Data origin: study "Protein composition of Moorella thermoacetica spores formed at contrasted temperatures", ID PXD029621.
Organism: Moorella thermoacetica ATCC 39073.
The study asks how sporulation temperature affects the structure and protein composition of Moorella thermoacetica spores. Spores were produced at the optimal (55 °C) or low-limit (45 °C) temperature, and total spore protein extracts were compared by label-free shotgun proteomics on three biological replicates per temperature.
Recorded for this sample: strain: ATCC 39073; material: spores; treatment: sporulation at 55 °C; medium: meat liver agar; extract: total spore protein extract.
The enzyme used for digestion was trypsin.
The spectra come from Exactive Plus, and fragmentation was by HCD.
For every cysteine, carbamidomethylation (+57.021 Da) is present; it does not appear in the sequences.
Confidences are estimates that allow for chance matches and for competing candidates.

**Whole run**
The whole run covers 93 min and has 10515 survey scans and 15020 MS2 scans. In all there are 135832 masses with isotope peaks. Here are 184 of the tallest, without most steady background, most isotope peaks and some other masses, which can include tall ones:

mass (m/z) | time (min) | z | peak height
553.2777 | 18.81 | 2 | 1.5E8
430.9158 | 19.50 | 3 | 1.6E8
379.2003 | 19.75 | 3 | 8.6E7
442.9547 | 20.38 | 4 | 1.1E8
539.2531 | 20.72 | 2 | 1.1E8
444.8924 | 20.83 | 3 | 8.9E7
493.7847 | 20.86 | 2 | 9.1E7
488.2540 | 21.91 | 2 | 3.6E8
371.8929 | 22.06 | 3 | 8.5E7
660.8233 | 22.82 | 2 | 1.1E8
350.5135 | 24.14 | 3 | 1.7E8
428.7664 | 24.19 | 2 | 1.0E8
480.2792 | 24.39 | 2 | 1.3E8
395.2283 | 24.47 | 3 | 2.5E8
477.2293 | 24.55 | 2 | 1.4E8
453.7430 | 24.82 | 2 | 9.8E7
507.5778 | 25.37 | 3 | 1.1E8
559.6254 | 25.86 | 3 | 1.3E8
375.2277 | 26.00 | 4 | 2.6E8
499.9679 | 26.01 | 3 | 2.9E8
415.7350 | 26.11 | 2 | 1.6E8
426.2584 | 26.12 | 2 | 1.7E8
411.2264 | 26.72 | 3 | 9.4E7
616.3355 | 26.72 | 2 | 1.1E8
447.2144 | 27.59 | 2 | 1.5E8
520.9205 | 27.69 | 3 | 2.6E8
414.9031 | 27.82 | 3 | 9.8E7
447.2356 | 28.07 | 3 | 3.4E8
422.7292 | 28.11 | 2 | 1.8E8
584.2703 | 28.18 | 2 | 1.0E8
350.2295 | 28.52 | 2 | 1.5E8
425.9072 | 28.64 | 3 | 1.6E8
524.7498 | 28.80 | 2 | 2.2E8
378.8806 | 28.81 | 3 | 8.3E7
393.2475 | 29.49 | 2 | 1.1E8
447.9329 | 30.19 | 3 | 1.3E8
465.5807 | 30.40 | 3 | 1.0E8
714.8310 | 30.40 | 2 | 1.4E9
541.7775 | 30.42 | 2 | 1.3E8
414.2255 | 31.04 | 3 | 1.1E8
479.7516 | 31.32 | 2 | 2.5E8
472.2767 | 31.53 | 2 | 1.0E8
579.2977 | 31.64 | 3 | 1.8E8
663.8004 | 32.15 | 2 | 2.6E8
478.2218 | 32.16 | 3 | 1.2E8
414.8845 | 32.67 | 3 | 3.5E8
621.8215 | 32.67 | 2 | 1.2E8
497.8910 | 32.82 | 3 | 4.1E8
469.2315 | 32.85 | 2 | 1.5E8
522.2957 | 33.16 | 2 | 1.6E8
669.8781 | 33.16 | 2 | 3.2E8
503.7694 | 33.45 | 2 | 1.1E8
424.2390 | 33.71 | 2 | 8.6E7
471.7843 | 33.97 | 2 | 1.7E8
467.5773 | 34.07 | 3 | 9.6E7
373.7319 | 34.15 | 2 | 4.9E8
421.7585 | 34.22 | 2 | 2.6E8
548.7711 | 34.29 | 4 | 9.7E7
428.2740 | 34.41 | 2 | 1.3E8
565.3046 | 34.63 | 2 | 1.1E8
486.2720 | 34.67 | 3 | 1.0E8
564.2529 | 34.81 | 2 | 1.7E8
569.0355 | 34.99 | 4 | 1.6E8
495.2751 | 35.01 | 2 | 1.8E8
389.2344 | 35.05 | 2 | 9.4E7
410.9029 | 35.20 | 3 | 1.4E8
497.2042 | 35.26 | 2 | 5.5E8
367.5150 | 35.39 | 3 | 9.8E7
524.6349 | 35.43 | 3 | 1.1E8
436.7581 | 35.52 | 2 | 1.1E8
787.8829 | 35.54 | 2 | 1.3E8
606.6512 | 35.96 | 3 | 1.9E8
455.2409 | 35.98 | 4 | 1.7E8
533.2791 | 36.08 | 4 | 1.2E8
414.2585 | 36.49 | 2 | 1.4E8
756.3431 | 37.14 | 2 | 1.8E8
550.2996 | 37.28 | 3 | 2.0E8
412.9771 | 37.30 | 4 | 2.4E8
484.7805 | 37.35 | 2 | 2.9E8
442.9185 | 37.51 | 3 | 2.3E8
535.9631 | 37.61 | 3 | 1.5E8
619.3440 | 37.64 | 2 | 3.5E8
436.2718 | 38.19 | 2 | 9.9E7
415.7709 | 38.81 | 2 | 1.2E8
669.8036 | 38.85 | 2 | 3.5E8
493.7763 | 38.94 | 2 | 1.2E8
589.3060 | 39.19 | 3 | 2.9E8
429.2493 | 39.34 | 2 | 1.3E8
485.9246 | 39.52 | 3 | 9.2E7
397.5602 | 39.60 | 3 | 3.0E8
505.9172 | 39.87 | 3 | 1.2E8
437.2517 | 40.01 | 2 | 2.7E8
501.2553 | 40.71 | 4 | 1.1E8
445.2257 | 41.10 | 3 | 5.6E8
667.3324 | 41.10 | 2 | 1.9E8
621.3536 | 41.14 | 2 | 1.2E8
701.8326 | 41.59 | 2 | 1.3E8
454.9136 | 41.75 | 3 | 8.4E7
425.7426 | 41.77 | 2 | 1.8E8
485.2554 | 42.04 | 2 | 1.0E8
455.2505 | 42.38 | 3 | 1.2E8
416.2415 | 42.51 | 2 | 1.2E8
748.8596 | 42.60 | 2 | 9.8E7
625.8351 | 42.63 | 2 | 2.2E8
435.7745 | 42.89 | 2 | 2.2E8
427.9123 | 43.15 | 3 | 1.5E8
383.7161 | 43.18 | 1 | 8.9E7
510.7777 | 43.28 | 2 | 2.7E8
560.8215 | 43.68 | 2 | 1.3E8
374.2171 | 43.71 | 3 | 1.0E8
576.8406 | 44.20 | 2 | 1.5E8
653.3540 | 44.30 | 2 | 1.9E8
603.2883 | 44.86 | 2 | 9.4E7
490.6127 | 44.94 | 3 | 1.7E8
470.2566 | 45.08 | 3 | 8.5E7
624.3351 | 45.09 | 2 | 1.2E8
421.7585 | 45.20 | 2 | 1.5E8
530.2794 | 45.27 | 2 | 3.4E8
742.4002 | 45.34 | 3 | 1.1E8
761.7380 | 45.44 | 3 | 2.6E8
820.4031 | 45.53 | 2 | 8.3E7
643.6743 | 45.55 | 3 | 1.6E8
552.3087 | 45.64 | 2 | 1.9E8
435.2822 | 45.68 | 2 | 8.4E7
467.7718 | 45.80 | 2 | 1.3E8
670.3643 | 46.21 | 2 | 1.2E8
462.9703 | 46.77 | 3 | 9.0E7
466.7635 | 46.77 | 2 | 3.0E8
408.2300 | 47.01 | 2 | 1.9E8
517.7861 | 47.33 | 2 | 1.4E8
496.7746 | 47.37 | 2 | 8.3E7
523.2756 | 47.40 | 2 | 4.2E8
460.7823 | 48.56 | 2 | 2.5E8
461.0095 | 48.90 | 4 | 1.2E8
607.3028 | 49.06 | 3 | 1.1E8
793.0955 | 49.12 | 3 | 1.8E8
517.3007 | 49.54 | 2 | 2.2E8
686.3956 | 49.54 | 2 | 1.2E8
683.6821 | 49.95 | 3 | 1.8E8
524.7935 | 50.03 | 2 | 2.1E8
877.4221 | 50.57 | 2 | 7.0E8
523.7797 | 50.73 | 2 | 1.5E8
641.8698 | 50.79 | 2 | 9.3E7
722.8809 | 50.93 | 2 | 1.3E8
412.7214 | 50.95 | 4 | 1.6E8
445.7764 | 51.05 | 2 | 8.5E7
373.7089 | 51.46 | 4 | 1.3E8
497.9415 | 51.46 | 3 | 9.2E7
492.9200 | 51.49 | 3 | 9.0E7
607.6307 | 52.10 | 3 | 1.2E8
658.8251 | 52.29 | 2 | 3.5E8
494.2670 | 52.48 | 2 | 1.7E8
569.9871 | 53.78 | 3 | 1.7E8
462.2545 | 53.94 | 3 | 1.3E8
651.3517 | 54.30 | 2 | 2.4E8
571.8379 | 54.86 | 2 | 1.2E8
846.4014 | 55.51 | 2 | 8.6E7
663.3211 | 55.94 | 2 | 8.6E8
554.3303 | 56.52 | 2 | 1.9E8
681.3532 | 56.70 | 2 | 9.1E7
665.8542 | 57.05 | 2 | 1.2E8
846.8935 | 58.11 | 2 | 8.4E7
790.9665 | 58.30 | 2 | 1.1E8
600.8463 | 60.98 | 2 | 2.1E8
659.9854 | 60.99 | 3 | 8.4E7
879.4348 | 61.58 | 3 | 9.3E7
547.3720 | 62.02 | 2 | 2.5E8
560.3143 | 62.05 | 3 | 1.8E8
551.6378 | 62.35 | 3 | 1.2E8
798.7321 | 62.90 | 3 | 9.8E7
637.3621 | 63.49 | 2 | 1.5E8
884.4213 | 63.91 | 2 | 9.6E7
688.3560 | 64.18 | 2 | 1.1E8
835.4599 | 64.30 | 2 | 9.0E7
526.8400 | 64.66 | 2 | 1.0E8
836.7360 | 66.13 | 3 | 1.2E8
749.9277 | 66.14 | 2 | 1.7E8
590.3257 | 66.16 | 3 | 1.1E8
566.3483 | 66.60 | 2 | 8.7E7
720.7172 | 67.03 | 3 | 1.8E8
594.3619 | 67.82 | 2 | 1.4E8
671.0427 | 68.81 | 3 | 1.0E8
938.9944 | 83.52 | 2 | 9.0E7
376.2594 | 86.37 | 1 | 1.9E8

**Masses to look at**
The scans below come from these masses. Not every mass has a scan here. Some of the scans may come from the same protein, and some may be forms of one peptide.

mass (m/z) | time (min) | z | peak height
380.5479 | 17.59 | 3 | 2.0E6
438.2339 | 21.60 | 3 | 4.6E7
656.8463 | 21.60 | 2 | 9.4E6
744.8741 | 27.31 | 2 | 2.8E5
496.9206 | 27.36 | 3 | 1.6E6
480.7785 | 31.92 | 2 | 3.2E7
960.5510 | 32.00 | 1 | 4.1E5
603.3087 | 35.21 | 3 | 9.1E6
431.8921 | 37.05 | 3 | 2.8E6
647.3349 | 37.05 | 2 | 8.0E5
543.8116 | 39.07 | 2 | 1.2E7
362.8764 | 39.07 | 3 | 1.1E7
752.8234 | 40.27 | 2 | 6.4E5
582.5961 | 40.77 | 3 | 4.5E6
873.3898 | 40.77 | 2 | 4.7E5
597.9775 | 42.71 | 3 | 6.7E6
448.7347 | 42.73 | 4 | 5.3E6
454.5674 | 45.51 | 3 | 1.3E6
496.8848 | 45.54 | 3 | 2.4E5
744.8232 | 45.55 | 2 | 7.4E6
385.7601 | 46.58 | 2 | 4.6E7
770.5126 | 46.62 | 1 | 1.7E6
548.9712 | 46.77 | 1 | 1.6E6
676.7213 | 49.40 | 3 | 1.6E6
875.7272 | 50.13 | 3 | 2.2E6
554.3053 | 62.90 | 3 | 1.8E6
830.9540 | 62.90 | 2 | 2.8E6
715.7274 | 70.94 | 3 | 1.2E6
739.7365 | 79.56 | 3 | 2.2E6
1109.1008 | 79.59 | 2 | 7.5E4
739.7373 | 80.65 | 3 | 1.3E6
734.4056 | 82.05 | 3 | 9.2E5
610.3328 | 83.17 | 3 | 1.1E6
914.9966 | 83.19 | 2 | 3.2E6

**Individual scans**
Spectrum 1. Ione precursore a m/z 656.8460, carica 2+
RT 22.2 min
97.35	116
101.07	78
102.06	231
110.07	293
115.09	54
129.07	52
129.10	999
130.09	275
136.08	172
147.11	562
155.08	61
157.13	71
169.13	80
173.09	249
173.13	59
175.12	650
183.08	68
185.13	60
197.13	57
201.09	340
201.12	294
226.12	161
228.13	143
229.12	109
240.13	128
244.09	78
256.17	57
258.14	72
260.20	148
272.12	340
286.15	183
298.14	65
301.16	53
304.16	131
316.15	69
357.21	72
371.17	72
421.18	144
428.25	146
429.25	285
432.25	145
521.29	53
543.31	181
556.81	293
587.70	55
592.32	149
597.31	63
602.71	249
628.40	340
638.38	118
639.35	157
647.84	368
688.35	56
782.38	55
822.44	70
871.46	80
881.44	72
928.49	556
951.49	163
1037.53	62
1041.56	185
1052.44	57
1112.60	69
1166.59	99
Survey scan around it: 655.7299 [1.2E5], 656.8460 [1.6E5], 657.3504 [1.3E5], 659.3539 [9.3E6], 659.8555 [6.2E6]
ID: EAALGGRPEVGEK
Confidence: 99%
From: 4Fe-4S ferredoxin, iron-sulfur binding protein (Moth_1194, Q2RJ81)
Fragment ions: 147.11: y1 | 432.25: y4 | 871.46: y8 | 928.49: y9 | 1041.56: y10 | 521.29: y10(2+) | 1112.60: y11 | 556.81: y11(2+) | 592.32: y12(2+) | 201.09: b2 | 272.12: b3 | 881.44: b9 | 1037.53: b11 | 1166.59: b12 | 129.10: y1-18 | 130.09: y1-17 | 258.14: y2-18 | 316.15: y3-17 | 183.08: b2-18 | 102.06: a1 | 173.09: a2 | 647.84: prec-18(2+) | 228.13: int(LGG) | 256.17: int(AAL)

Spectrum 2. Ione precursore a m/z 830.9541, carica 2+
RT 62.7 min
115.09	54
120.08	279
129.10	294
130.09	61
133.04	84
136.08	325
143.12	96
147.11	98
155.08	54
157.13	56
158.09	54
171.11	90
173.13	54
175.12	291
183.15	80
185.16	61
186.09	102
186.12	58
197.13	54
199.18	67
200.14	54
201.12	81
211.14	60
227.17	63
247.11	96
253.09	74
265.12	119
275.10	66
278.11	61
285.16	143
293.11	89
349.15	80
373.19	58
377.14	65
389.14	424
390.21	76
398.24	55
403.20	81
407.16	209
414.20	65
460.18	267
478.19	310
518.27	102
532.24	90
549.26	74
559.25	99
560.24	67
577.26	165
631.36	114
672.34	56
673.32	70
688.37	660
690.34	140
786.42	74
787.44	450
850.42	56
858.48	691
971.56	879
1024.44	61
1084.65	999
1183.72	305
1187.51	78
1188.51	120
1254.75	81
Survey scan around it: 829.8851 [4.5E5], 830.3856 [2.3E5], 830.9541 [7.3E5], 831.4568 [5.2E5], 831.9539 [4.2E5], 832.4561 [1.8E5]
ID: EYNAVIIAVGLQQSR
Confidence: 99%
From: 4Fe-4S ferredoxin, iron-sulfur binding protein (Moth_1194, Q2RJ81)
Fragment ions: 175.12: y1 | 390.21: y3 | 518.27: y4 | 631.36: y5 | 688.37: y6 | 787.44: y7 | 858.48: y8 | 971.56: y9 | 1084.65: y10 | 1183.72: y11 | 1254.75: y12 | 293.11: b2 | 407.16: b3 | 478.19: b4 | 577.26: b5 | 690.34: b6 | 158.09: y1-17 | 275.10: b2-18 | 389.14: b3-18 | 460.18: b4-18 | 559.25: b5-18 | 560.24: b5-17 | 672.34: b6-18 | 673.32: b6-17 | 265.12: a2 | 549.26: a5 | 143.12: int(AV-28) | 171.11: int(AV) | 186.09: int(NA) | 199.18: int(II-28) | 227.17: int(II) | 278.11: int(YN) | 285.16: int(NAV) | 349.15: int(YNA) | 398.24: int(NAVI) | 136.08: imm(Y)

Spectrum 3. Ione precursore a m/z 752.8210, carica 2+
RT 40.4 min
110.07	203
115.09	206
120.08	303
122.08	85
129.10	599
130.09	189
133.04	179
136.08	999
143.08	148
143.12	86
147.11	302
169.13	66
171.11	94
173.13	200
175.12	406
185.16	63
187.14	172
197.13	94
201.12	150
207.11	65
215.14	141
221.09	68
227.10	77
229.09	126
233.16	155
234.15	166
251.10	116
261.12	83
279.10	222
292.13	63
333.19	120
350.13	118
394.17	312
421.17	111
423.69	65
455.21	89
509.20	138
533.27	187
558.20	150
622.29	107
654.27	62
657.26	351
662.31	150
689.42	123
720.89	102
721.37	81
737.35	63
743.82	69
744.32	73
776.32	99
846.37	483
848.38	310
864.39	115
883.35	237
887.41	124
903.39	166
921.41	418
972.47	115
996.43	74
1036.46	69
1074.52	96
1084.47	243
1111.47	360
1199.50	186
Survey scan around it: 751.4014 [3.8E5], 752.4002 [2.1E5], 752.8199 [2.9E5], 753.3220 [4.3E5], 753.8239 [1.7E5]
ID: AAYDYGW(ox)EAEASR
Confidence: 75%
From: 4Fe-4S ferredoxin, iron-sulfur binding protein (Moth_1194, Q2RJ81), if the peptide is right
Fragment ions: 175.12: y1 | 333.19: y3 | 533.27: y5 | 662.31: y6 | 864.39: y7 | 921.41: y8 | 1084.47: y9 | 1199.50: y10 | 143.08: b2 | 421.17: b4 | 846.37: y7-18 | 423.69: y7-18(2+) | 903.39: y8-18 | 115.09: a2 | 743.82: prec-18(2+) | 350.13: int(AYD) | 136.08: imm(Y) | 744.32: prec-18(2+) 13C

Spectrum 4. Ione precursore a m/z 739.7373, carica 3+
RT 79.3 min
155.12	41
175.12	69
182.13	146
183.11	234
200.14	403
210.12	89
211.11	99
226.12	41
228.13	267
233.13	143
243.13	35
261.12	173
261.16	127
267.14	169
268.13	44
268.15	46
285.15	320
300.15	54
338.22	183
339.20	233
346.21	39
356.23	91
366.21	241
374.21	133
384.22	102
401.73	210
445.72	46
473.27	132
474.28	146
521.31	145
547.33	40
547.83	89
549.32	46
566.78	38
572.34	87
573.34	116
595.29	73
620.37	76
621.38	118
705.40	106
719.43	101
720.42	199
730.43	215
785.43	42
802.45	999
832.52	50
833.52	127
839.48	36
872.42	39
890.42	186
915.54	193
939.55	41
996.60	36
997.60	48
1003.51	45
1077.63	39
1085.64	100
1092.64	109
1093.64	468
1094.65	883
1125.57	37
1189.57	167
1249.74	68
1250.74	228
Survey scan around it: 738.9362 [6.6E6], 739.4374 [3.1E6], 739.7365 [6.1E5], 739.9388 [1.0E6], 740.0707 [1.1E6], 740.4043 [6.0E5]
ID: M(ox)LKLDGSELEGILPGVNFLR
Confidence: 99%
From: 4Fe-4S ferredoxin, iron-sulfur binding protein (Moth_1194, Q2RJ81)
Fragment ions: 175.12: y1 | 549.32: y4 | 705.40: y6 | 802.45: y7 | 401.73: y7(2+) | 915.54: y8 | 1085.64: y10 | 261.12: b2 | 890.42: b8 | 445.72: b8(2+) | 1003.51: b9 | 566.78: b10(2+) | 1189.57: b11 | 595.29: b11(2+) | 872.42: b8-18 | 1125.57: b11-64 | 233.13: a2 | 300.15: int(LEG)
Another precursor seems to contribute: QVGVPYIVVFLNK [z=2] - 228.13: b2 | 261.16: y2 | 285.15: b3 | 384.22: b4 | 521.31: y4 | 620.37: y5 | 1092.64: y9

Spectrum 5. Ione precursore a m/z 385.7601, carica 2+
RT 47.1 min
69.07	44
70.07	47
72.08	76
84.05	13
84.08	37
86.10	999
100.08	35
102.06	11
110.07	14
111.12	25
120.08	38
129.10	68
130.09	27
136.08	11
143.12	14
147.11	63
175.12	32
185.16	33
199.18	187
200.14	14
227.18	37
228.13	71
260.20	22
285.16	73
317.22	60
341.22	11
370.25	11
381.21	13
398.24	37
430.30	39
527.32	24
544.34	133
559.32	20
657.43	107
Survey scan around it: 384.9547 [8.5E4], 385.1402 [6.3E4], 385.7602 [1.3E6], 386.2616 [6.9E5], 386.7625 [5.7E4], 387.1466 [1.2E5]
ID: ILNLGIK
Confidence: 99%
From: 4Fe-4S ferredoxin, iron-sulfur binding protein (Moth_1194, Q2RJ81)
Fragment ions: 147.11: y1 | 260.20: y2 | 317.22: y3 | 430.30: y4 | 544.34: y5 | 657.43: y6 | 227.18: b2 | 341.22: b3 | 129.10: y1-18 | 130.09: y1-17 | 527.32: y5-17 | 199.18: a2 | 200.14: int(LN-28) | 228.13: int(LN) | 285.16: int(NLG) | 398.24: int(LNLG) | 84.08: imm(K-17) | 86.10: imm(L/I)

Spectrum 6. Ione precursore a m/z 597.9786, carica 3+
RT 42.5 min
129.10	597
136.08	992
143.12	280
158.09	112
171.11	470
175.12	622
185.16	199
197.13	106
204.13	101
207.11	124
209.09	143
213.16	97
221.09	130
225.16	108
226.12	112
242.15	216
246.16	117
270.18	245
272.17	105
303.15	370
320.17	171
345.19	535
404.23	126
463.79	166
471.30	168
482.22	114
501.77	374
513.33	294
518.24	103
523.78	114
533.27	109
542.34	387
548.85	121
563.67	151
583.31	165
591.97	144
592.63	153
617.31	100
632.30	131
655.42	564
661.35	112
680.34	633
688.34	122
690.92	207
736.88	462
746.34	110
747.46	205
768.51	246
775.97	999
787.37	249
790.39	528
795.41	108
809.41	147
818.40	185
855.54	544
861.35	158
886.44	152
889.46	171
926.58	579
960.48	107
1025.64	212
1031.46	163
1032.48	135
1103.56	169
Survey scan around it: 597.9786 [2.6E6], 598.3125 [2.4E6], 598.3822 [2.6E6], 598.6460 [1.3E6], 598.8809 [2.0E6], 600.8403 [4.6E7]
ID: YRLPMEVVDRETQR
Confidence: 99%
From: 4Fe-4S ferredoxin, iron-sulfur binding protein (Moth_1194, Q2RJ81)
Fragment ions: 175.12: y1 | 404.23: y3 | 533.27: y4 | 345.19: y5(2+) | 501.77: y8(2+) | 680.34: y11(2+) | 736.88: y12(2+) | 320.17: b2 | 661.35: b5 | 790.39: b6 | 889.46: b7 | 1103.56: b9 | 809.41: b13(2+) | 158.09: y1-17 | 787.37: y6-17 | 886.44: y7-17 | 303.15: b2-17 | 591.97: prec-18(3+) | 136.08: imm(Y)

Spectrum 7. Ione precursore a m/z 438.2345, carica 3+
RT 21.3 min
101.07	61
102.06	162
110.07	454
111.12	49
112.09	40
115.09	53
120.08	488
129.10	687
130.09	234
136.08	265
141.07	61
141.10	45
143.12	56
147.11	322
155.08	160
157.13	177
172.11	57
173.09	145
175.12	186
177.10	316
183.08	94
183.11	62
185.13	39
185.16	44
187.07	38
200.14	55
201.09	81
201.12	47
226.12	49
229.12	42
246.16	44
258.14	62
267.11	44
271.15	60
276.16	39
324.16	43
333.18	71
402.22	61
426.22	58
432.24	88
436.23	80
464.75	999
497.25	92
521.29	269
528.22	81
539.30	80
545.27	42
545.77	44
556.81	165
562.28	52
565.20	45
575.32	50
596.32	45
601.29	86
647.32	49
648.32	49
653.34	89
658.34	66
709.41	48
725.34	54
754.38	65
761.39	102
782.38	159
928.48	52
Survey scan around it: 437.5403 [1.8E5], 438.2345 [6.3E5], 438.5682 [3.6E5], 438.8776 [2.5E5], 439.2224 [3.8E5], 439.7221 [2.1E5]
The same neutral mass as scan 1, at another charge. Recurring here: that scan's b2, y1, y4, y9, y10(2+) and y11(2+).
ID: EAALGGRPEVGEK
Confidence: 99%
From: 4Fe-4S ferredoxin, iron-sulfur binding protein (Moth_1194, Q2RJ81)
Fragment ions: 147.11: y1 | 276.16: y2 | 333.18: y3 | 432.24: y4 | 658.34: y6 | 436.23: y8(2+) | 928.48: y9 | 464.75: y9(2+) | 521.29: y10(2+) | 556.81: y11(2+) | 201.09: b2 | 129.10: y1-18 | 130.09: y1-17 | 258.14: y2-18 | 183.08: b2-18 | 102.06: a1 | 173.09: a2 | 271.15: int(GGR) | 112.09: imm(R-17)

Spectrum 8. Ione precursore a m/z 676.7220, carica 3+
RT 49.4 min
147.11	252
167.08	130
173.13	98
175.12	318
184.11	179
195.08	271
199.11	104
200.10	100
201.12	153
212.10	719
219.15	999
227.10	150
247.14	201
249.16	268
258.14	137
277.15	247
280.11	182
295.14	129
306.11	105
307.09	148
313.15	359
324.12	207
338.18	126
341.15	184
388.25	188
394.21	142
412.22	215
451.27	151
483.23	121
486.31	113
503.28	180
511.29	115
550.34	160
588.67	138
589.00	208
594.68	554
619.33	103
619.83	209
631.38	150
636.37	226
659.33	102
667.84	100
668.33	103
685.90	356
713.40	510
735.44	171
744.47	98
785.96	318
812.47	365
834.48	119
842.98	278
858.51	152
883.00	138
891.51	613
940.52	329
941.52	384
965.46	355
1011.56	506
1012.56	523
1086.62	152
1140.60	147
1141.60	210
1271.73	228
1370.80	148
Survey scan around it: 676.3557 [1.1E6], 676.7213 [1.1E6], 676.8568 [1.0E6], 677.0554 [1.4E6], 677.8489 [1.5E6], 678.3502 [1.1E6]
ID: FVPNTVVGKDINLKDLQK
Confidence: 99%
From: 4Fe-4S ferredoxin, iron-sulfur binding protein (Moth_1194, Q2RJ81)
Fragment ions: 147.11: y1 | 388.25: y3 | 503.28: y4 | 631.38: y5 | 744.47: y6 | 858.51: y7 | 1086.62: y9 | 1271.73: y11 | 636.37: y11(2+) | 1370.80: y12 | 685.90: y12(2+) | 735.44: y13(2+) | 785.96: y14(2+) | 842.98: y15(2+) | 891.51: y16(2+) | 594.68: y16(3+) | 247.14: b2 | 941.52: b17(2+) | 258.14: y2-17 | 883.00: y16-17(2+) | 219.15: a2 | 295.14: int(PNT-18) | 313.15: int(PNT) | 511.29: int(PNTVV)
Another precursor seems to contribute: NPEAQVYVLYR [z=2] - 175.12: y1 | 212.10: b2 | 338.18: y2 | 341.15: b3 | 451.27: y3 | 550.34: y4 | 713.40: y5 | 812.47: y6 | 940.52: y7 | 1011.56: y8 | 1140.60: y9

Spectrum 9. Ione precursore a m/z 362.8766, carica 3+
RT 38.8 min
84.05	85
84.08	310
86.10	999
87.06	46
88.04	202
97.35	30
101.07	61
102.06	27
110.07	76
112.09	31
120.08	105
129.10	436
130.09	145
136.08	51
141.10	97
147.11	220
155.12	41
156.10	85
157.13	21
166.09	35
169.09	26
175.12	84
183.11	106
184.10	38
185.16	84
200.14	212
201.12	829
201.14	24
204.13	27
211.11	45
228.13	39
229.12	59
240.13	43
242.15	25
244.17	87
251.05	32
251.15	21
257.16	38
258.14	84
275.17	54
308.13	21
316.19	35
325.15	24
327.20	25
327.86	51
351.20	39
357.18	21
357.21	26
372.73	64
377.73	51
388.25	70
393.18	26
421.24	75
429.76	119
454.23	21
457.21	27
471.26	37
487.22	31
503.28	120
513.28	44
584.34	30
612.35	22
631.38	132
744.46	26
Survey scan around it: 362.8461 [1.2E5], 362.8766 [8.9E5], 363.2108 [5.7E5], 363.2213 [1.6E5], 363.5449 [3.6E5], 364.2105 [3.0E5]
Relative to scan 8, this peptide measures about 941.54 Da lighter. Shared peaks include that scan's y1, y3, y4, y5 and y6.
ID: DINLKDLQK
Confidence: 99%
From: 4Fe-4S ferredoxin, iron-sulfur binding protein (Moth_1194, Q2RJ81)
Fragment ions: 147.11: y1 | 275.17: y2 | 388.25: y3 | 503.28: y4 | 631.38: y5 | 316.19: y5(2+) | 744.46: y6 | 372.73: y6(2+) | 429.76: y7(2+) | 229.12: b2 | 584.34: b5 | 129.10: y1-18 | 130.09: y1-17 | 257.16: y2-18 | 258.14: y2-17 | 421.24: y7-17(2+) | 211.11: b2-18 | 325.15: b3-18 | 88.04: a1 | 201.12: a2 | 200.14: int(IN-28) | 228.13: int(IN) | 242.15: int(LQ) | 357.18: int(DLQ) | 357.21: int(LKD) | 471.26: int(NLKD) | 84.05: imm(Q-17) | 84.08: imm(K-17) | 86.10: imm(L/I) | 87.06: imm(N) | 101.07: imm(Q)

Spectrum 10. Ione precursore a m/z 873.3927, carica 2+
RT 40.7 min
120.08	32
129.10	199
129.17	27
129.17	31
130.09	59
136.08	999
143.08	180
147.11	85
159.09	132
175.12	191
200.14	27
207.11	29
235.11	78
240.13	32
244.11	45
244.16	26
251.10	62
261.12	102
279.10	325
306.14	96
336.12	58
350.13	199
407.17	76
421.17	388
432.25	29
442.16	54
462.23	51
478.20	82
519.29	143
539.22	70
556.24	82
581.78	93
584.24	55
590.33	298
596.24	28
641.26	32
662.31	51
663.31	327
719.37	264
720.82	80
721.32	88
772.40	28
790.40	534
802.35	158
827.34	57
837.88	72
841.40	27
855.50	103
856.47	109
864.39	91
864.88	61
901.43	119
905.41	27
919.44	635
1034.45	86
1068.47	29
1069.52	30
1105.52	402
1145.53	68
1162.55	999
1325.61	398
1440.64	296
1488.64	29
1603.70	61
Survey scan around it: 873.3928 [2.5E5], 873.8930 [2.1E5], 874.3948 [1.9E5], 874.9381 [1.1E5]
ID: AAYDYGWEAEASREK
Confidence: 99%
From: 4Fe-4S ferredoxin, iron-sulfur binding protein (Moth_1194, Q2RJ81)
Fragment ions: 147.11: y1 | 432.25: y3 | 519.29: y4 | 590.33: y5 | 719.37: y6 | 790.40: y7 | 919.44: y8 | 1105.52: y9 | 1162.55: y10 | 581.78: y10(2+) | 1325.61: y11 | 663.31: y11(2+) | 1440.64: y12 | 720.82: y12(2+) | 1603.70: y13 | 802.35: y13(2+) | 837.88: y14(2+) | 143.08: b2 | 306.14: b3 | 421.17: b4 | 584.24: b5 | 641.26: b6 | 129.10: y1-18 | 130.09: y1-17 | 772.40: y7-18 | 901.43: y8-18 | 1145.53: y10-17 | 556.24: a5 | 864.39: prec-18(2+) | 864.88: prec-17(2+) | 207.11: int(AY-28) | 235.11: int(AY) | 244.11: int(GW) | 251.10: int(YD-28) | 279.10: int(YD) | 336.12: int(DYG) | 350.13: int(AYD) | 442.16: int(YDY) | 136.08: imm(Y) | 159.09: imm(W) | 721.32: y12(2+) 13C

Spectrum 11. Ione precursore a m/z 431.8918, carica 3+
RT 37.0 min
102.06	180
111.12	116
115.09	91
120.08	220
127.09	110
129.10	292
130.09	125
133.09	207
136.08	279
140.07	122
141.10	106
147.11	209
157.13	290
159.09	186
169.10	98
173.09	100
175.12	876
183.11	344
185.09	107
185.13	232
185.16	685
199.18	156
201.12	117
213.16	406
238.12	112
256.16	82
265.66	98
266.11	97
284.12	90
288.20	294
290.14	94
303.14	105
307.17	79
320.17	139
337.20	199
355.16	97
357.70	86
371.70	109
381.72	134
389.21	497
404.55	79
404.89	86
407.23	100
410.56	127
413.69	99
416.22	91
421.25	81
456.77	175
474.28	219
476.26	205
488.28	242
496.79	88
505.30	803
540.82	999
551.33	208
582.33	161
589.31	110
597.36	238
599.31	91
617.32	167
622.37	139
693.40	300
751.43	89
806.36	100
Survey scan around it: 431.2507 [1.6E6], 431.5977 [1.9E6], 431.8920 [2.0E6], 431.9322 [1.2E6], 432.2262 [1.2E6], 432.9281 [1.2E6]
ID: YRLPM(ox)EVVDR
Confidence: 99%
From: 4Fe-4S ferredoxin, iron-sulfur binding protein (Moth_1194, Q2RJ81)
Fragment ions: 175.12: y1 | 290.14: y2 | 389.21: y3 | 488.28: y4 | 617.32: y5 | 320.17: b2 | 265.66: b4(2+) | 599.31: y5-18 | 303.14: b2-17 | 416.22: b3-17 | 410.56: prec-64(3+) | 102.06: imm(E) | 136.08: imm(Y)

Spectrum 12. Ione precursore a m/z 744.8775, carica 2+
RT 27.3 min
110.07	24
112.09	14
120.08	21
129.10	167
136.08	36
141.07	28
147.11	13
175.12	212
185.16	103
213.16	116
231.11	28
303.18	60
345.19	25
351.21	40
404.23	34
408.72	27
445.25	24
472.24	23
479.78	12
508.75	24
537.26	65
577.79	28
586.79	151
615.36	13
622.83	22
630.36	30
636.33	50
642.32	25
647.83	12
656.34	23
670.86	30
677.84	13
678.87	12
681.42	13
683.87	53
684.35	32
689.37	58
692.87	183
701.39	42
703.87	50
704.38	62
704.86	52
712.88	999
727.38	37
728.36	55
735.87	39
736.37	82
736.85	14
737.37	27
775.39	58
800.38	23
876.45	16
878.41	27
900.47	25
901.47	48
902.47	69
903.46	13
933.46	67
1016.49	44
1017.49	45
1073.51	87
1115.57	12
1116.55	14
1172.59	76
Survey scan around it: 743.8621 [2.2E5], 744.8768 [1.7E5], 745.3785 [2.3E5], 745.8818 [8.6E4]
Relative to scan 6, this peptide measures about 303.17 Da lighter. Shared peaks include that scan's y1 and y3. Shifted by that mass: scan 6's b9 to 800.38 (b7 here).
ID: LPM(ox)EVVDRETQR
Confidence: 90%
From: 4Fe-4S ferredoxin, iron-sulfur binding protein (Moth_1194, Q2RJ81)
Fragment ions: 175.12: y1 | 303.18: y2 | 404.23: y3 | 689.37: y5 | 903.46: y7 | 800.38: b7 | 712.88: prec-64(2+) | 735.87: prec-18(2+) | 736.37: prec-17(2+) | 112.09: imm(R-17)

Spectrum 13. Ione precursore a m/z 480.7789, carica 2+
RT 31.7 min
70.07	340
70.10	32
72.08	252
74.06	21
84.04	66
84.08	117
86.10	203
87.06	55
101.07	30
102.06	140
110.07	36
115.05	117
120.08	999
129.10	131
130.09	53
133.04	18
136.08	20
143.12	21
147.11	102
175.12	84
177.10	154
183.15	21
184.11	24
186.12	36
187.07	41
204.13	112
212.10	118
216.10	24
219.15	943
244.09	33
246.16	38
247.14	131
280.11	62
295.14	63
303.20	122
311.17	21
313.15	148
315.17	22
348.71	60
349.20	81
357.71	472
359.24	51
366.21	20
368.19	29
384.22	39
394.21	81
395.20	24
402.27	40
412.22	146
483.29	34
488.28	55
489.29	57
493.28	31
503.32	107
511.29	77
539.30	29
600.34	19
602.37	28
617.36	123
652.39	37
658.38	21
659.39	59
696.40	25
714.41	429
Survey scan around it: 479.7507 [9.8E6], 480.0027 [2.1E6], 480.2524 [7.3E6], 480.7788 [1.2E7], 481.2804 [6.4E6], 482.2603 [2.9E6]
Against scan 8, the neutral mass is about 1067.60 Da lighter. The peaks in common include scan 8's b2 and y1. Moved by the same mass, divided by the ion's charge: that scan's y11 to 204.13 (y2 here), y12 to 303.20 (y3 here), y16(2+) to 357.71 (y7(2+) here).
ID: FVPNTVVGK
Confidence: 99%
From: 4Fe-4S ferredoxin, iron-sulfur binding protein (Moth_1194, Q2RJ81)
Fragment ions: 147.11: y1 | 204.13: y2 | 303.20: y3 | 402.27: y4 | 503.32: y5 | 617.36: y6 | 714.41: y7 | 357.71: y7(2+) | 247.14: b2 | 129.10: y1-18 | 130.09: y1-17 | 186.12: y2-18 | 600.34: y6-17 | 696.40: y7-18 | 348.71: y7-18(2+) | 349.20: y7-17(2+) | 219.15: a2 | 184.11: int(PN-28) | 212.10: int(PN) | 216.10: int(NT) | 295.14: int(PNT-18) | 311.17: int(VPN) | 313.15: int(PNT) | 315.17: int(NTV) | 412.22: int(VPNT) | 511.29: int(PNTVV) | 70.07: imm(P) | 72.08: imm(V) | 74.06: imm(T) | 84.08: imm(K-17) | 87.06: imm(N) | 120.08: imm(F)

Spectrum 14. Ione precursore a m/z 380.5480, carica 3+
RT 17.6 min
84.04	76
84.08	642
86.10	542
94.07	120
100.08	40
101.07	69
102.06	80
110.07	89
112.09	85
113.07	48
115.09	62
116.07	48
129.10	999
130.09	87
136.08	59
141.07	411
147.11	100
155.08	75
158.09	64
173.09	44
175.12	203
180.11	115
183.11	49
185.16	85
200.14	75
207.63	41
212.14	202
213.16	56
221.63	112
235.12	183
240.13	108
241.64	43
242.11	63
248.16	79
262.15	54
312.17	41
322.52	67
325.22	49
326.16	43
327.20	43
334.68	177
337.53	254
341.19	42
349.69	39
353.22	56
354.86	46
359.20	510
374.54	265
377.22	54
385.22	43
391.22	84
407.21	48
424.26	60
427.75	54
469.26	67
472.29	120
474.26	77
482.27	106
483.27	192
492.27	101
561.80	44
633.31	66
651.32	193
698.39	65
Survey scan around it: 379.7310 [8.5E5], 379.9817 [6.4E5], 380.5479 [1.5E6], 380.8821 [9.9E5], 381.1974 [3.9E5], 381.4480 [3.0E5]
ID: ERRPELPSR
Confidence: 99%
From: 4Fe-4S ferredoxin, iron-sulfur binding protein (Moth_1194, Q2RJ81)
Fragment ions: 175.12: y1 | 262.15: y2 | 359.20: y3 | 180.11: y3(2+) | 472.29: y4 | 698.39: y6 | 349.69: y6(2+) | 427.75: y7(2+) | 337.53: y8(3+) | 221.63: b3(2+) | 334.68: b5(2+) | 391.22: b6(2+) | 158.09: y1-17 | 341.19: y3-18 | 651.32: b5-17 | 326.16: b5-17(2+) | 474.26: b8-18(2+) | 102.06: a1 | 374.54: prec-18(3+) | 84.04: imm(E-18) | 86.10: imm(L/I) | 112.09: imm(R-17)

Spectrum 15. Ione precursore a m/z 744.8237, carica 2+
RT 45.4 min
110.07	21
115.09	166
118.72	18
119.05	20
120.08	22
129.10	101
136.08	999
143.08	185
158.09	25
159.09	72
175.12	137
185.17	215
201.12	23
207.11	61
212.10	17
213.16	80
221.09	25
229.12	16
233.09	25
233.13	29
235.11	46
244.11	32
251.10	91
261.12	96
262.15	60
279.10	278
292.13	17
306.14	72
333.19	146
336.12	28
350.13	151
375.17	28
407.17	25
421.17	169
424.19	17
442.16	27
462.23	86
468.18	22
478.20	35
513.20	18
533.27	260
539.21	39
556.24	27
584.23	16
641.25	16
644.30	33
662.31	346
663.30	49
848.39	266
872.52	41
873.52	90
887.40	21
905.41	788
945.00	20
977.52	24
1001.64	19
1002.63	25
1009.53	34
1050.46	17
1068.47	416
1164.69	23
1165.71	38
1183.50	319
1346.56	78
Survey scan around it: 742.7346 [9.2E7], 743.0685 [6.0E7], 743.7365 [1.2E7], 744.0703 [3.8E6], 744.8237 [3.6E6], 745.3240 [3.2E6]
Compared with scan 10, the neutral mass is about 257.14 Da lighter. Recurring here: that scan's b2, b3, b4, b5 and b6. Shifted by that mass: scan 10's y3 to 175.12 (y1 here), y4 to 262.15 (y2 here), y5 to 333.19 (y3 here), y6 to 462.23 (y4 here), y7 to 533.27 (y5 here).
ID: AAYDYGWEAEASR
Confidence: 99%
From: 4Fe-4S ferredoxin, iron-sulfur binding protein (Moth_1194, Q2RJ81)
Fragment ions: 175.12: y1 | 262.15: y2 | 333.19: y3 | 462.23: y4 | 533.27: y5 | 662.31: y6 | 848.39: y7 | 905.41: y8 | 1068.47: y9 | 1183.50: y10 | 1346.56: y11 | 143.08: b2 | 306.14: b3 | 421.17: b4 | 584.23: b5 | 641.25: b6 | 158.09: y1-17 | 644.30: y6-18 | 887.40: y8-18 | 1050.46: y9-18 | 115.09: a2 | 556.24: a5 | 207.11: int(AY-28) | 221.09: int(YG) | 235.11: int(AY) | 244.11: int(GW) | 251.10: int(YD-28) | 279.10: int(YD) | 336.12: int(DYG) | 350.13: int(AYD) | 442.16: int(YDY) | 513.20: int(AYDY) | 136.08: imm(Y) | 159.09: imm(W)

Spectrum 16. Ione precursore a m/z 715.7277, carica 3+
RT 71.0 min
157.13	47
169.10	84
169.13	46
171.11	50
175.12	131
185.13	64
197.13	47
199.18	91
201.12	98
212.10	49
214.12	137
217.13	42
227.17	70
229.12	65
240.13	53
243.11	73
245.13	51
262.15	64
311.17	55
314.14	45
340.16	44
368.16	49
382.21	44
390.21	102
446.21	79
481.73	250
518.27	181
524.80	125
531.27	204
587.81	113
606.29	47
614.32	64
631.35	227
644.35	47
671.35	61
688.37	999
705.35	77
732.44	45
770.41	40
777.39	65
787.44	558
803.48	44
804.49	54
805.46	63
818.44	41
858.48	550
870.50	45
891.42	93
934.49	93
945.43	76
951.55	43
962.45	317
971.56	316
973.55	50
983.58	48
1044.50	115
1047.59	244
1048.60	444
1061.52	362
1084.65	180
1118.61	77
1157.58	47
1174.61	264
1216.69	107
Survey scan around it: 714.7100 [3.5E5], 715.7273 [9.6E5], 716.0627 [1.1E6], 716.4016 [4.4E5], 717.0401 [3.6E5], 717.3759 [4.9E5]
Relative to scan 2, the neutral mass is about 484.27 Da heavier. The peaks in common include that scan's y3, y4, y5, y6, y7, y8, y9 and y10. Moved by the same mass: scan 2's b3 to 891.42 (b7 here), b4 to 962.45 (b8 here), b5 to 1061.52 (b9 here), b6 to 1174.61 (b10 here).
ID: DLQKEYNAVIIAVGLQQSR
Confidence: 99%
From: 4Fe-4S ferredoxin, iron-sulfur binding protein (Moth_1194, Q2RJ81)
Fragment ions: 175.12: y1 | 262.15: y2 | 390.21: y3 | 518.27: y4 | 631.35: y5 | 688.37: y6 | 787.44: y7 | 858.48: y8 | 971.56: y9 | 1084.65: y10 | 229.12: b2 | 614.32: b5 | 891.42: b7 | 446.21: b7(2+) | 962.45: b8 | 481.73: b8(2+) | 1061.52: b9 | 531.27: b9(2+) | 1174.61: b10 | 587.81: b10(2+) | 644.35: b11(2+) | 245.13: y2-17 | 671.35: y6-17 | 770.41: y7-17 | 945.43: b8-17 | 1044.50: b9-17 | 1157.58: b10-17 | 201.12: a2 | 157.13: int(IA-28) | 171.11: int(AV) | 185.13: int(IA) | 199.18: int(II-28) | 227.17: int(II)

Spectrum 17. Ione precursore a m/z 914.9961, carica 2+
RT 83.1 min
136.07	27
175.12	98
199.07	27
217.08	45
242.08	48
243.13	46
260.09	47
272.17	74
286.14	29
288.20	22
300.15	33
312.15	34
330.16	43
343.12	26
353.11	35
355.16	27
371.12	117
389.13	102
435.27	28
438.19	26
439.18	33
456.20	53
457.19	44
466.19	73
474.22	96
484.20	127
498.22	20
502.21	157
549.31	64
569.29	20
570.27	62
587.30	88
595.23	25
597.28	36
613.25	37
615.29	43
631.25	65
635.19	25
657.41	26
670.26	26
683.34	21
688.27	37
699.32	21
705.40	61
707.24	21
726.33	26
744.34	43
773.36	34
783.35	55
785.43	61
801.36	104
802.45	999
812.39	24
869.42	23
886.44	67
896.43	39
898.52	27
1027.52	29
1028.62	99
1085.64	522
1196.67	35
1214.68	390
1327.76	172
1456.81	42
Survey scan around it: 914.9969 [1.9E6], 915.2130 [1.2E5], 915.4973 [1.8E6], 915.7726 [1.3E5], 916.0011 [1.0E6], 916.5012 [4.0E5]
Relative to scan 4, this peptide measures about 388.21 Da lighter. The peaks in common include scan 4's y1, y4, y6, y7 and y10. Shifted by that mass: that scan's b8 to 502.21 (b5 here), b9 to 615.29 (b6 here), b11 to 801.36 (b8 here).
ID: LDGSELEGILPGVNFLR
Confidence: 99%
From: 4Fe-4S ferredoxin, iron-sulfur binding protein (Moth_1194, Q2RJ81)
Fragment ions: 175.12: y1 | 288.20: y2 | 435.27: y3 | 549.31: y4 | 705.40: y6 | 802.45: y7 | 1028.62: y9 | 1085.64: y10 | 1214.68: y11 | 1327.76: y12 | 1456.81: y13 | 286.14: b3 | 502.21: b5 | 615.29: b6 | 744.34: b7 | 801.36: b8 | 1027.52: b10 | 785.43: y7-17 | 1196.67: y11-18 | 355.16: b4-18 | 484.20: b5-18 | 597.28: b6-18 | 726.33: b7-18 | 783.35: b8-18 | 896.43: b9-18 | 474.22: a5 | 587.30: a6 | 773.36: a8 | 199.07: int(SE-18) | 217.08: int(SE) | 242.08: int(DGS-18) | 243.13: int(EL) | 260.09: int(DGS) | 300.15: int(LEG) | 312.15: int(SEL-18) | 330.16: int(SEL) | 389.13: int(DGSE)

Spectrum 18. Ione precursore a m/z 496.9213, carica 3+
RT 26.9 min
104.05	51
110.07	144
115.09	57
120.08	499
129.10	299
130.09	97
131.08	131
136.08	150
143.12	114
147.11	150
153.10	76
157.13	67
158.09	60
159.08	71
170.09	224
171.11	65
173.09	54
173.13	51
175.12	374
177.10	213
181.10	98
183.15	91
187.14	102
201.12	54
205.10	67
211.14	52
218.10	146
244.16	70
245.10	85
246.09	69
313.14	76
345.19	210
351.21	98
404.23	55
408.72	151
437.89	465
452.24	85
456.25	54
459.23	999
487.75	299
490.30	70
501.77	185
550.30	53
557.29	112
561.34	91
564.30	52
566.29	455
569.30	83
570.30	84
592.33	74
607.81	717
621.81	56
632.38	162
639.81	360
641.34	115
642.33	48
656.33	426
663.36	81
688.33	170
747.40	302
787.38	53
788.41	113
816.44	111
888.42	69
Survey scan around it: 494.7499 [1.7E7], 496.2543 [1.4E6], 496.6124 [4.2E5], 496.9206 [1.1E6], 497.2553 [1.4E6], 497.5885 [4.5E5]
Compared with scan 6, the neutral mass is about 303.17 Da lighter. Recurring here: scan 6's y1, y3, y5(2+) and y8(2+).
ID: LPM(ox)EVVDRETQR
Confidence: 99%
From: 4Fe-4S ferredoxin, iron-sulfur binding protein (Moth_1194, Q2RJ81)
Fragment ions: 175.12: y1 | 404.23: y3 | 345.19: y5(2+) | 452.24: y7(2+) | 501.77: y8(2+) | 566.29: y9(2+) | 639.81: y10(2+) | 688.33: y11(2+) | 459.23: y11(3+) | 211.14: b2 | 158.09: y1-17 | 557.29: y9-18(2+) | 607.81: y10-64(2+) | 656.33: y11-64(2+) | 183.15: a2 | 104.05: imm(M)

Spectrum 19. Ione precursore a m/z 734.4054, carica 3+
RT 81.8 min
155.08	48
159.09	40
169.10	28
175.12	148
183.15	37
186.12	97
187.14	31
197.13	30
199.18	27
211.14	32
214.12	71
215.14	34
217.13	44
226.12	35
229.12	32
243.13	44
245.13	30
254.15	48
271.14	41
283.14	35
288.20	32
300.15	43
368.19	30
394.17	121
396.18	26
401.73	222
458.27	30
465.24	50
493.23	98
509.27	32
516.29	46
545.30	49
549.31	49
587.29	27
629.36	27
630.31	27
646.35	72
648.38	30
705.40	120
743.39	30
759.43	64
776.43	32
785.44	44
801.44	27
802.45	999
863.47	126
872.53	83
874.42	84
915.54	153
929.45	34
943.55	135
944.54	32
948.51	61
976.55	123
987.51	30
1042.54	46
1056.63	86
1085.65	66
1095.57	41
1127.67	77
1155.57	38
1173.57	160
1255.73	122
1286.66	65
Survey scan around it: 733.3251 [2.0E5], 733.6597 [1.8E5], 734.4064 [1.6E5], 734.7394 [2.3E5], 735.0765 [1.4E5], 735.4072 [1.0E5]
Compared with scan 4, the neutral mass is about 16.00 Da lighter. The peaks in common include that scan's y1, y4, y6, y7, y7(2+), y8 and y10. Shifted by that mass, divided by the ion's charge: scan 4's b2 to 245.13, b8 to 874.42, b9 to 987.51, b11 to 1173.57, b11(2+) to 587.29.
ID: MLKLDGSELEGILPGVNFLR
Confidence: 99%
From: 4Fe-4S ferredoxin, iron-sulfur binding protein (Moth_1194, Q2RJ81)
Fragment ions: 175.12: y1 | 288.20: y2 | 549.31: y4 | 648.38: y5 | 705.40: y6 | 802.45: y7 | 401.73: y7(2+) | 915.54: y8 | 458.27: y8(2+) | 1085.65: y10 | 245.13: b2 | 874.42: b8 | 987.51: b9 | 1173.57: b11 | 587.29: b11(2+) | 1286.66: b12 | 1155.57: b11-18 | 217.13: a2 | 155.08: int(PG) | 183.15: int(LP-28) | 186.12: int(VN-28) | 211.14: int(LP) | 214.12: int(VN) | 215.14: int(EL-28) | 229.12: int(LD) | 243.13: int(EL) | 254.15: int(PGV) | 271.14: int(GVN) | 300.15: int(LEG) | 368.19: int(PGVN)

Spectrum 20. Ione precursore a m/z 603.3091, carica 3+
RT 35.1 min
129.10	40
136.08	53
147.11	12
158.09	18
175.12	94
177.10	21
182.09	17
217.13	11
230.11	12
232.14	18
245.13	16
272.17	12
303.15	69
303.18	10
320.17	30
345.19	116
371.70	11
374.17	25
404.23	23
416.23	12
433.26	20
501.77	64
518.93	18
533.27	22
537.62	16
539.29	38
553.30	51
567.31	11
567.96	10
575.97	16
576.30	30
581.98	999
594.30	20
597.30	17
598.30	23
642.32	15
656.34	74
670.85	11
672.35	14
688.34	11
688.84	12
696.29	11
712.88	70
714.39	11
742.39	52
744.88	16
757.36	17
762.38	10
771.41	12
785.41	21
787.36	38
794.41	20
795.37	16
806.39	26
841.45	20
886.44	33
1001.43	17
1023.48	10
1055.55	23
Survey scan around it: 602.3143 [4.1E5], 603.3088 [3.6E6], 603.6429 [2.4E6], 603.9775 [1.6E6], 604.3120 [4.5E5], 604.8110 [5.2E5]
Against scan 6, this peptide measures about 15.99 Da heavier. The peaks in common include that scan's b2, y1, y3, y4, y5(2+) and y8(2+). Moved by the same mass, divided by the ion's charge: scan 6's b6 to 806.39, y11(2+) to 688.34, y12(2+) to 744.88.
ID: YRLPM(ox)EVVDRETQR
Confidence: 99%
From: 4Fe-4S ferredoxin, iron-sulfur binding protein (Moth_1194, Q2RJ81)
Fragment ions: 175.12: y1 | 303.18: y2 | 404.23: y3 | 533.27: y4 | 345.19: y5(2+) | 501.77: y8(2+) | 688.34: y11(2+) | 744.88: y12(2+) | 320.17: b2 | 433.26: b3 | 217.13: b3(2+) | 806.39: b6 | 158.09: y1-17 | 672.35: y5-17 | 886.44: y7-17 | 656.34: y11-64(2+) | 712.88: y12-64(2+) | 303.15: b2-17 | 416.23: b3-17 | 742.39: b6-64 | 841.45: b7-64 | 1055.55: b9-64 | 581.98: prec-64(3+) | 597.30: prec-18(3+) | 136.08: imm(Y) | 688.84: y11(2+) 13C

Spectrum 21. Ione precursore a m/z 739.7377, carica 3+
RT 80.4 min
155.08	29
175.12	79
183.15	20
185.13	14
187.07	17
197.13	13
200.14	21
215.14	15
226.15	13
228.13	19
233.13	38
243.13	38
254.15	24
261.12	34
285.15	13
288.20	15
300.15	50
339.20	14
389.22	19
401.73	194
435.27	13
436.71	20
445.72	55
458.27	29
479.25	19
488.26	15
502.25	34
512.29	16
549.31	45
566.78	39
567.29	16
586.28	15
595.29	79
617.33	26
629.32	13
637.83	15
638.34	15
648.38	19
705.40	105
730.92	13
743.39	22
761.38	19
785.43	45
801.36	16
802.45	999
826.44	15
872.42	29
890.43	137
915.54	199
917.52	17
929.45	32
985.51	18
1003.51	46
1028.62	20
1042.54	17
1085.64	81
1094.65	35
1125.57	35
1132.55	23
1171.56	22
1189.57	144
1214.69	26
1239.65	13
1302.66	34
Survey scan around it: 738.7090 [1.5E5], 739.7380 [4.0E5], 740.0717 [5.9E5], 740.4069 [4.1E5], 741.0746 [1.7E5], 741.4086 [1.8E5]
Same precursor as scan 4. Recurring here: that scan's b11(2+), y1, y4, y6, y7, y7(2+), y8 and y10.
ID: M(ox)LKLDGSELEGILPGVNFLR
Confidence: 99%
From: 4Fe-4S ferredoxin, iron-sulfur binding protein (Moth_1194, Q2RJ81)
Fragment ions: 175.12: y1 | 288.20: y2 | 435.27: y3 | 549.31: y4 | 648.38: y5 | 705.40: y6 | 802.45: y7 | 401.73: y7(2+) | 915.54: y8 | 458.27: y8(2+) | 1028.62: y9 | 1085.64: y10 | 1214.69: y11 | 261.12: b2 | 389.22: b3 | 617.33: b5 | 761.38: b7 | 890.43: b8 | 445.72: b8(2+) | 1003.51: b9 | 502.25: b9(2+) | 1132.55: b10 | 566.78: b10(2+) | 1189.57: b11 | 595.29: b11(2+) | 1302.66: b12 | 197.13: b2-64 | 872.42: b8-18 | 436.71: b8-18(2+) | 985.51: b9-18 | 1125.57: b11-64 | 1171.56: b11-18 | 586.28: b11-18(2+) | 826.44: b16-17(2+) | 233.13: a2 | 155.08: int(PG) | 187.07: int(EG) | 215.14: int(EL-28) | 243.13: int(EL) | 254.15: int(PGV) | 300.15: int(LEG)

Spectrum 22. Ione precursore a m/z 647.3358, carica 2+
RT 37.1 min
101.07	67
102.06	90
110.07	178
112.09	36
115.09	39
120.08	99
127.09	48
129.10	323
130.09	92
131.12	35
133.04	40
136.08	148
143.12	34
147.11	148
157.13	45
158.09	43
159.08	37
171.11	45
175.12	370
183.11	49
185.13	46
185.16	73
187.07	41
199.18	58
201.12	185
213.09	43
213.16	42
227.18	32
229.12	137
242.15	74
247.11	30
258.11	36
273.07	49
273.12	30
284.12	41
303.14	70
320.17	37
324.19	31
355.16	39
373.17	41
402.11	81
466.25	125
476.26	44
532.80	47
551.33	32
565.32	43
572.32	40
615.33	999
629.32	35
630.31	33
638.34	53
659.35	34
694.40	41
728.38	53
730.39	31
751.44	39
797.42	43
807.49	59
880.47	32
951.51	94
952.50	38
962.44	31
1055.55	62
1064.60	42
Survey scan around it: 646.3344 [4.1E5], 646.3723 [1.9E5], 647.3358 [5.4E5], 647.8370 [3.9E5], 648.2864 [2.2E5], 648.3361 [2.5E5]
ID: YRLPM(ox)EVVDR
Confidence: 60%
From: 4Fe-4S ferredoxin, iron-sulfur binding protein (Moth_1194, Q2RJ81), if the peptide is right
Fragment ions: 175.12: y1 | 320.17: b2 | 158.09: y1-17 | 273.12: y2-17 | 797.42: y7-64 | 303.14: b2-17 | 1055.55: b9-64 | 615.33: prec-64(2+) | 638.34: prec-18(2+) | 102.06: imm(E) | 112.09: imm(R-17) | 136.08: imm(Y)

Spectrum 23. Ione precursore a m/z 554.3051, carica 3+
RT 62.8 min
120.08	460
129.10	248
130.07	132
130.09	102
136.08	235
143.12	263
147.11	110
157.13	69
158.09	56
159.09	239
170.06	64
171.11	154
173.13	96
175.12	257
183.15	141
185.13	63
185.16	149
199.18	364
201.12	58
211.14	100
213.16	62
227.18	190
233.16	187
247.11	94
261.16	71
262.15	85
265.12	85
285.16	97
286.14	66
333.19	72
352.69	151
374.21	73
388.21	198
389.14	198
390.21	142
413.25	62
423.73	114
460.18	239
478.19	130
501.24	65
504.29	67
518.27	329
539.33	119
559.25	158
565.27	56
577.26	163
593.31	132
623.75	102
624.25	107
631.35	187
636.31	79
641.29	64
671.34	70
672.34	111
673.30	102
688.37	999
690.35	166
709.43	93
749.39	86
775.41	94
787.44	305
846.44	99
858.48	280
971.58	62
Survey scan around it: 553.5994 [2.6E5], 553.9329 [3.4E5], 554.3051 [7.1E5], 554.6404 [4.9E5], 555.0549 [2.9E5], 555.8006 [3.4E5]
The same neutral mass as scan 2, in a different charge state and at about the same time. Recurring here: scan 2's b6, y1, y3, y4, y5, y6, y7 and y8.
ID: EYNAVIIAVGLQQSR
Confidence: 99%
From: 4Fe-4S ferredoxin, iron-sulfur binding protein (Moth_1194, Q2RJ81)
Fragment ions: 175.12: y1 | 262.15: y2 | 390.21: y3 | 518.27: y4 | 631.35: y5 | 688.37: y6 | 787.44: y7 | 858.48: y8 | 478.19: b4 | 577.26: b5 | 690.35: b6 | 158.09: y1-17 | 501.24: y4-17 | 671.34: y6-17 | 389.14: b3-18 | 460.18: b4-18 | 559.25: b5-18 | 672.34: b6-18 | 265.12: a2 | 143.12: int(AV-28) | 157.13: int(IA-28) | 171.11: int(AV) | 185.13: int(IA) | 185.16: int(VI-28) | 199.18: int(II-28) | 213.16: int(VI) | 227.18: int(II) | 285.16: int(NAV) | 136.08: imm(Y)

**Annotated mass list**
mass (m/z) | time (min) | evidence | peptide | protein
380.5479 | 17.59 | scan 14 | ERRPELPSR | 4Fe-4S ferredoxin, iron-sulfur binding protein (Q2RJ81)
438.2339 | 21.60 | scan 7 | EAALGGRPEVGEK | 4Fe-4S ferredoxin, iron-sulfur binding protein (Q2RJ81)
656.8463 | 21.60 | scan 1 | EAALGGRPEVGEK | 4Fe-4S ferredoxin, iron-sulfur binding protein (Q2RJ81)
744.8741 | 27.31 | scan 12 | LPM(ox)EVVDRETQR | 4Fe-4S ferredoxin, iron-sulfur binding protein (Q2RJ81)
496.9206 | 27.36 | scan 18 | LPM(ox)EVVDRETQR | 4Fe-4S ferredoxin, iron-sulfur binding protein (Q2RJ81)
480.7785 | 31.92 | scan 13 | FVPNTVVGK | 4Fe-4S ferredoxin, iron-sulfur binding protein (Q2RJ81)
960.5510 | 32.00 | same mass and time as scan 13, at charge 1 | FVPNTVVGK | 4Fe-4S ferredoxin, iron-sulfur binding protein (Q2RJ81)
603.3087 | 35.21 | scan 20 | YRLPM(ox)EVVDRETQR | 4Fe-4S ferredoxin, iron-sulfur binding protein (Q2RJ81)
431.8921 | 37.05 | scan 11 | YRLPM(ox)EVVDR | 4Fe-4S ferredoxin, iron-sulfur binding protein (Q2RJ81)
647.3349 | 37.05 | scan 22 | YRLPM(ox)EVVDR (uncertain) | 4Fe-4S ferredoxin, iron-sulfur binding protein (Q2RJ81), if the peptide is right
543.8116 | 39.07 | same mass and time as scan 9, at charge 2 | DINLKDLQK | 4Fe-4S ferredoxin, iron-sulfur binding protein (Q2RJ81)
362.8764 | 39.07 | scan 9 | DINLKDLQK | 4Fe-4S ferredoxin, iron-sulfur binding protein (Q2RJ81)
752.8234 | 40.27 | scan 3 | AAYDYGW(ox)EAEASR (uncertain) | 4Fe-4S ferredoxin, iron-sulfur binding protein (Q2RJ81), if the peptide is right
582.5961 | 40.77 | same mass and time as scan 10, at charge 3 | AAYDYGWEAEASREK | 4Fe-4S ferredoxin, iron-sulfur binding protein (Q2RJ81)
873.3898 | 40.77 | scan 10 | AAYDYGWEAEASREK | 4Fe-4S ferredoxin, iron-sulfur binding protein (Q2RJ81)
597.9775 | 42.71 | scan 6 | YRLPMEVVDRETQR | 4Fe-4S ferredoxin, iron-sulfur binding protein (Q2RJ81)
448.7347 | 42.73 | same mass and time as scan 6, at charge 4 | YRLPMEVVDRETQR | 4Fe-4S ferredoxin, iron-sulfur binding protein (Q2RJ81)
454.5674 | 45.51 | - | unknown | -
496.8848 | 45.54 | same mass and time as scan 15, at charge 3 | AAYDYGWEAEASR | 4Fe-4S ferredoxin, iron-sulfur binding protein (Q2RJ81)
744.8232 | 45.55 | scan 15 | AAYDYGWEAEASR | 4Fe-4S ferredoxin, iron-sulfur binding protein (Q2RJ81)
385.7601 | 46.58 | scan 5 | ILNLGIK | 4Fe-4S ferredoxin, iron-sulfur binding protein (Q2RJ81)
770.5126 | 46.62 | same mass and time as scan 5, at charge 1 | ILNLGIK | 4Fe-4S ferredoxin, iron-sulfur binding protein (Q2RJ81)
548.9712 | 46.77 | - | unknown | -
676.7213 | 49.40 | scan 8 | FVPNTVVGKDINLKDLQK | 4Fe-4S ferredoxin, iron-sulfur binding protein (Q2RJ81)
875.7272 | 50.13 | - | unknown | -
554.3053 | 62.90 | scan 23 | EYNAVIIAVGLQQSR | 4Fe-4S ferredoxin, iron-sulfur binding protein (Q2RJ81)
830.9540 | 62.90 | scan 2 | EYNAVIIAVGLQQSR | 4Fe-4S ferredoxin, iron-sulfur binding protein (Q2RJ81)
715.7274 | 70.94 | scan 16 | DLQKEYNAVIIAVGLQQSR | 4Fe-4S ferredoxin, iron-sulfur binding protein (Q2RJ81)
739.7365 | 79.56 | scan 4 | M(ox)LKLDGSELEGILPGVNFLR | 4Fe-4S ferredoxin, iron-sulfur binding protein (Q2RJ81)
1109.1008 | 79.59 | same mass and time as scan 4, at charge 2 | M(ox)LKLDGSELEGILPGVNFLR | 4Fe-4S ferredoxin, iron-sulfur binding protein (Q2RJ81)
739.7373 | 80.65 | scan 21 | M(ox)LKLDGSELEGILPGVNFLR | 4Fe-4S ferredoxin, iron-sulfur binding protein (Q2RJ81)
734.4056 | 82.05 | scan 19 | MLKLDGSELEGILPGVNFLR | 4Fe-4S ferredoxin, iron-sulfur binding protein (Q2RJ81)
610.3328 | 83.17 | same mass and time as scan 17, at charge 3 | LDGSELEGILPGVNFLR | 4Fe-4S ferredoxin, iron-sulfur binding protein (Q2RJ81)
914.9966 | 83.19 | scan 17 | LDGSELEGILPGVNFLR | 4Fe-4S ferredoxin, iron-sulfur binding protein (Q2RJ81)

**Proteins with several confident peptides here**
- Scans 1, 2, 4, 5, 6, 7, 8, 9, 10, 11, 12, 13, 14, 15, 16, 17, 18, 19, 20, 21 and 23: 15 peptides of 4Fe-4S ferredoxin, iron-sulfur binding protein (Moth_1194, Q2RJ81). These scans cover residues 232-255 and 302-388 of its 1487 residues. Scans 3 and 22 may belong here too.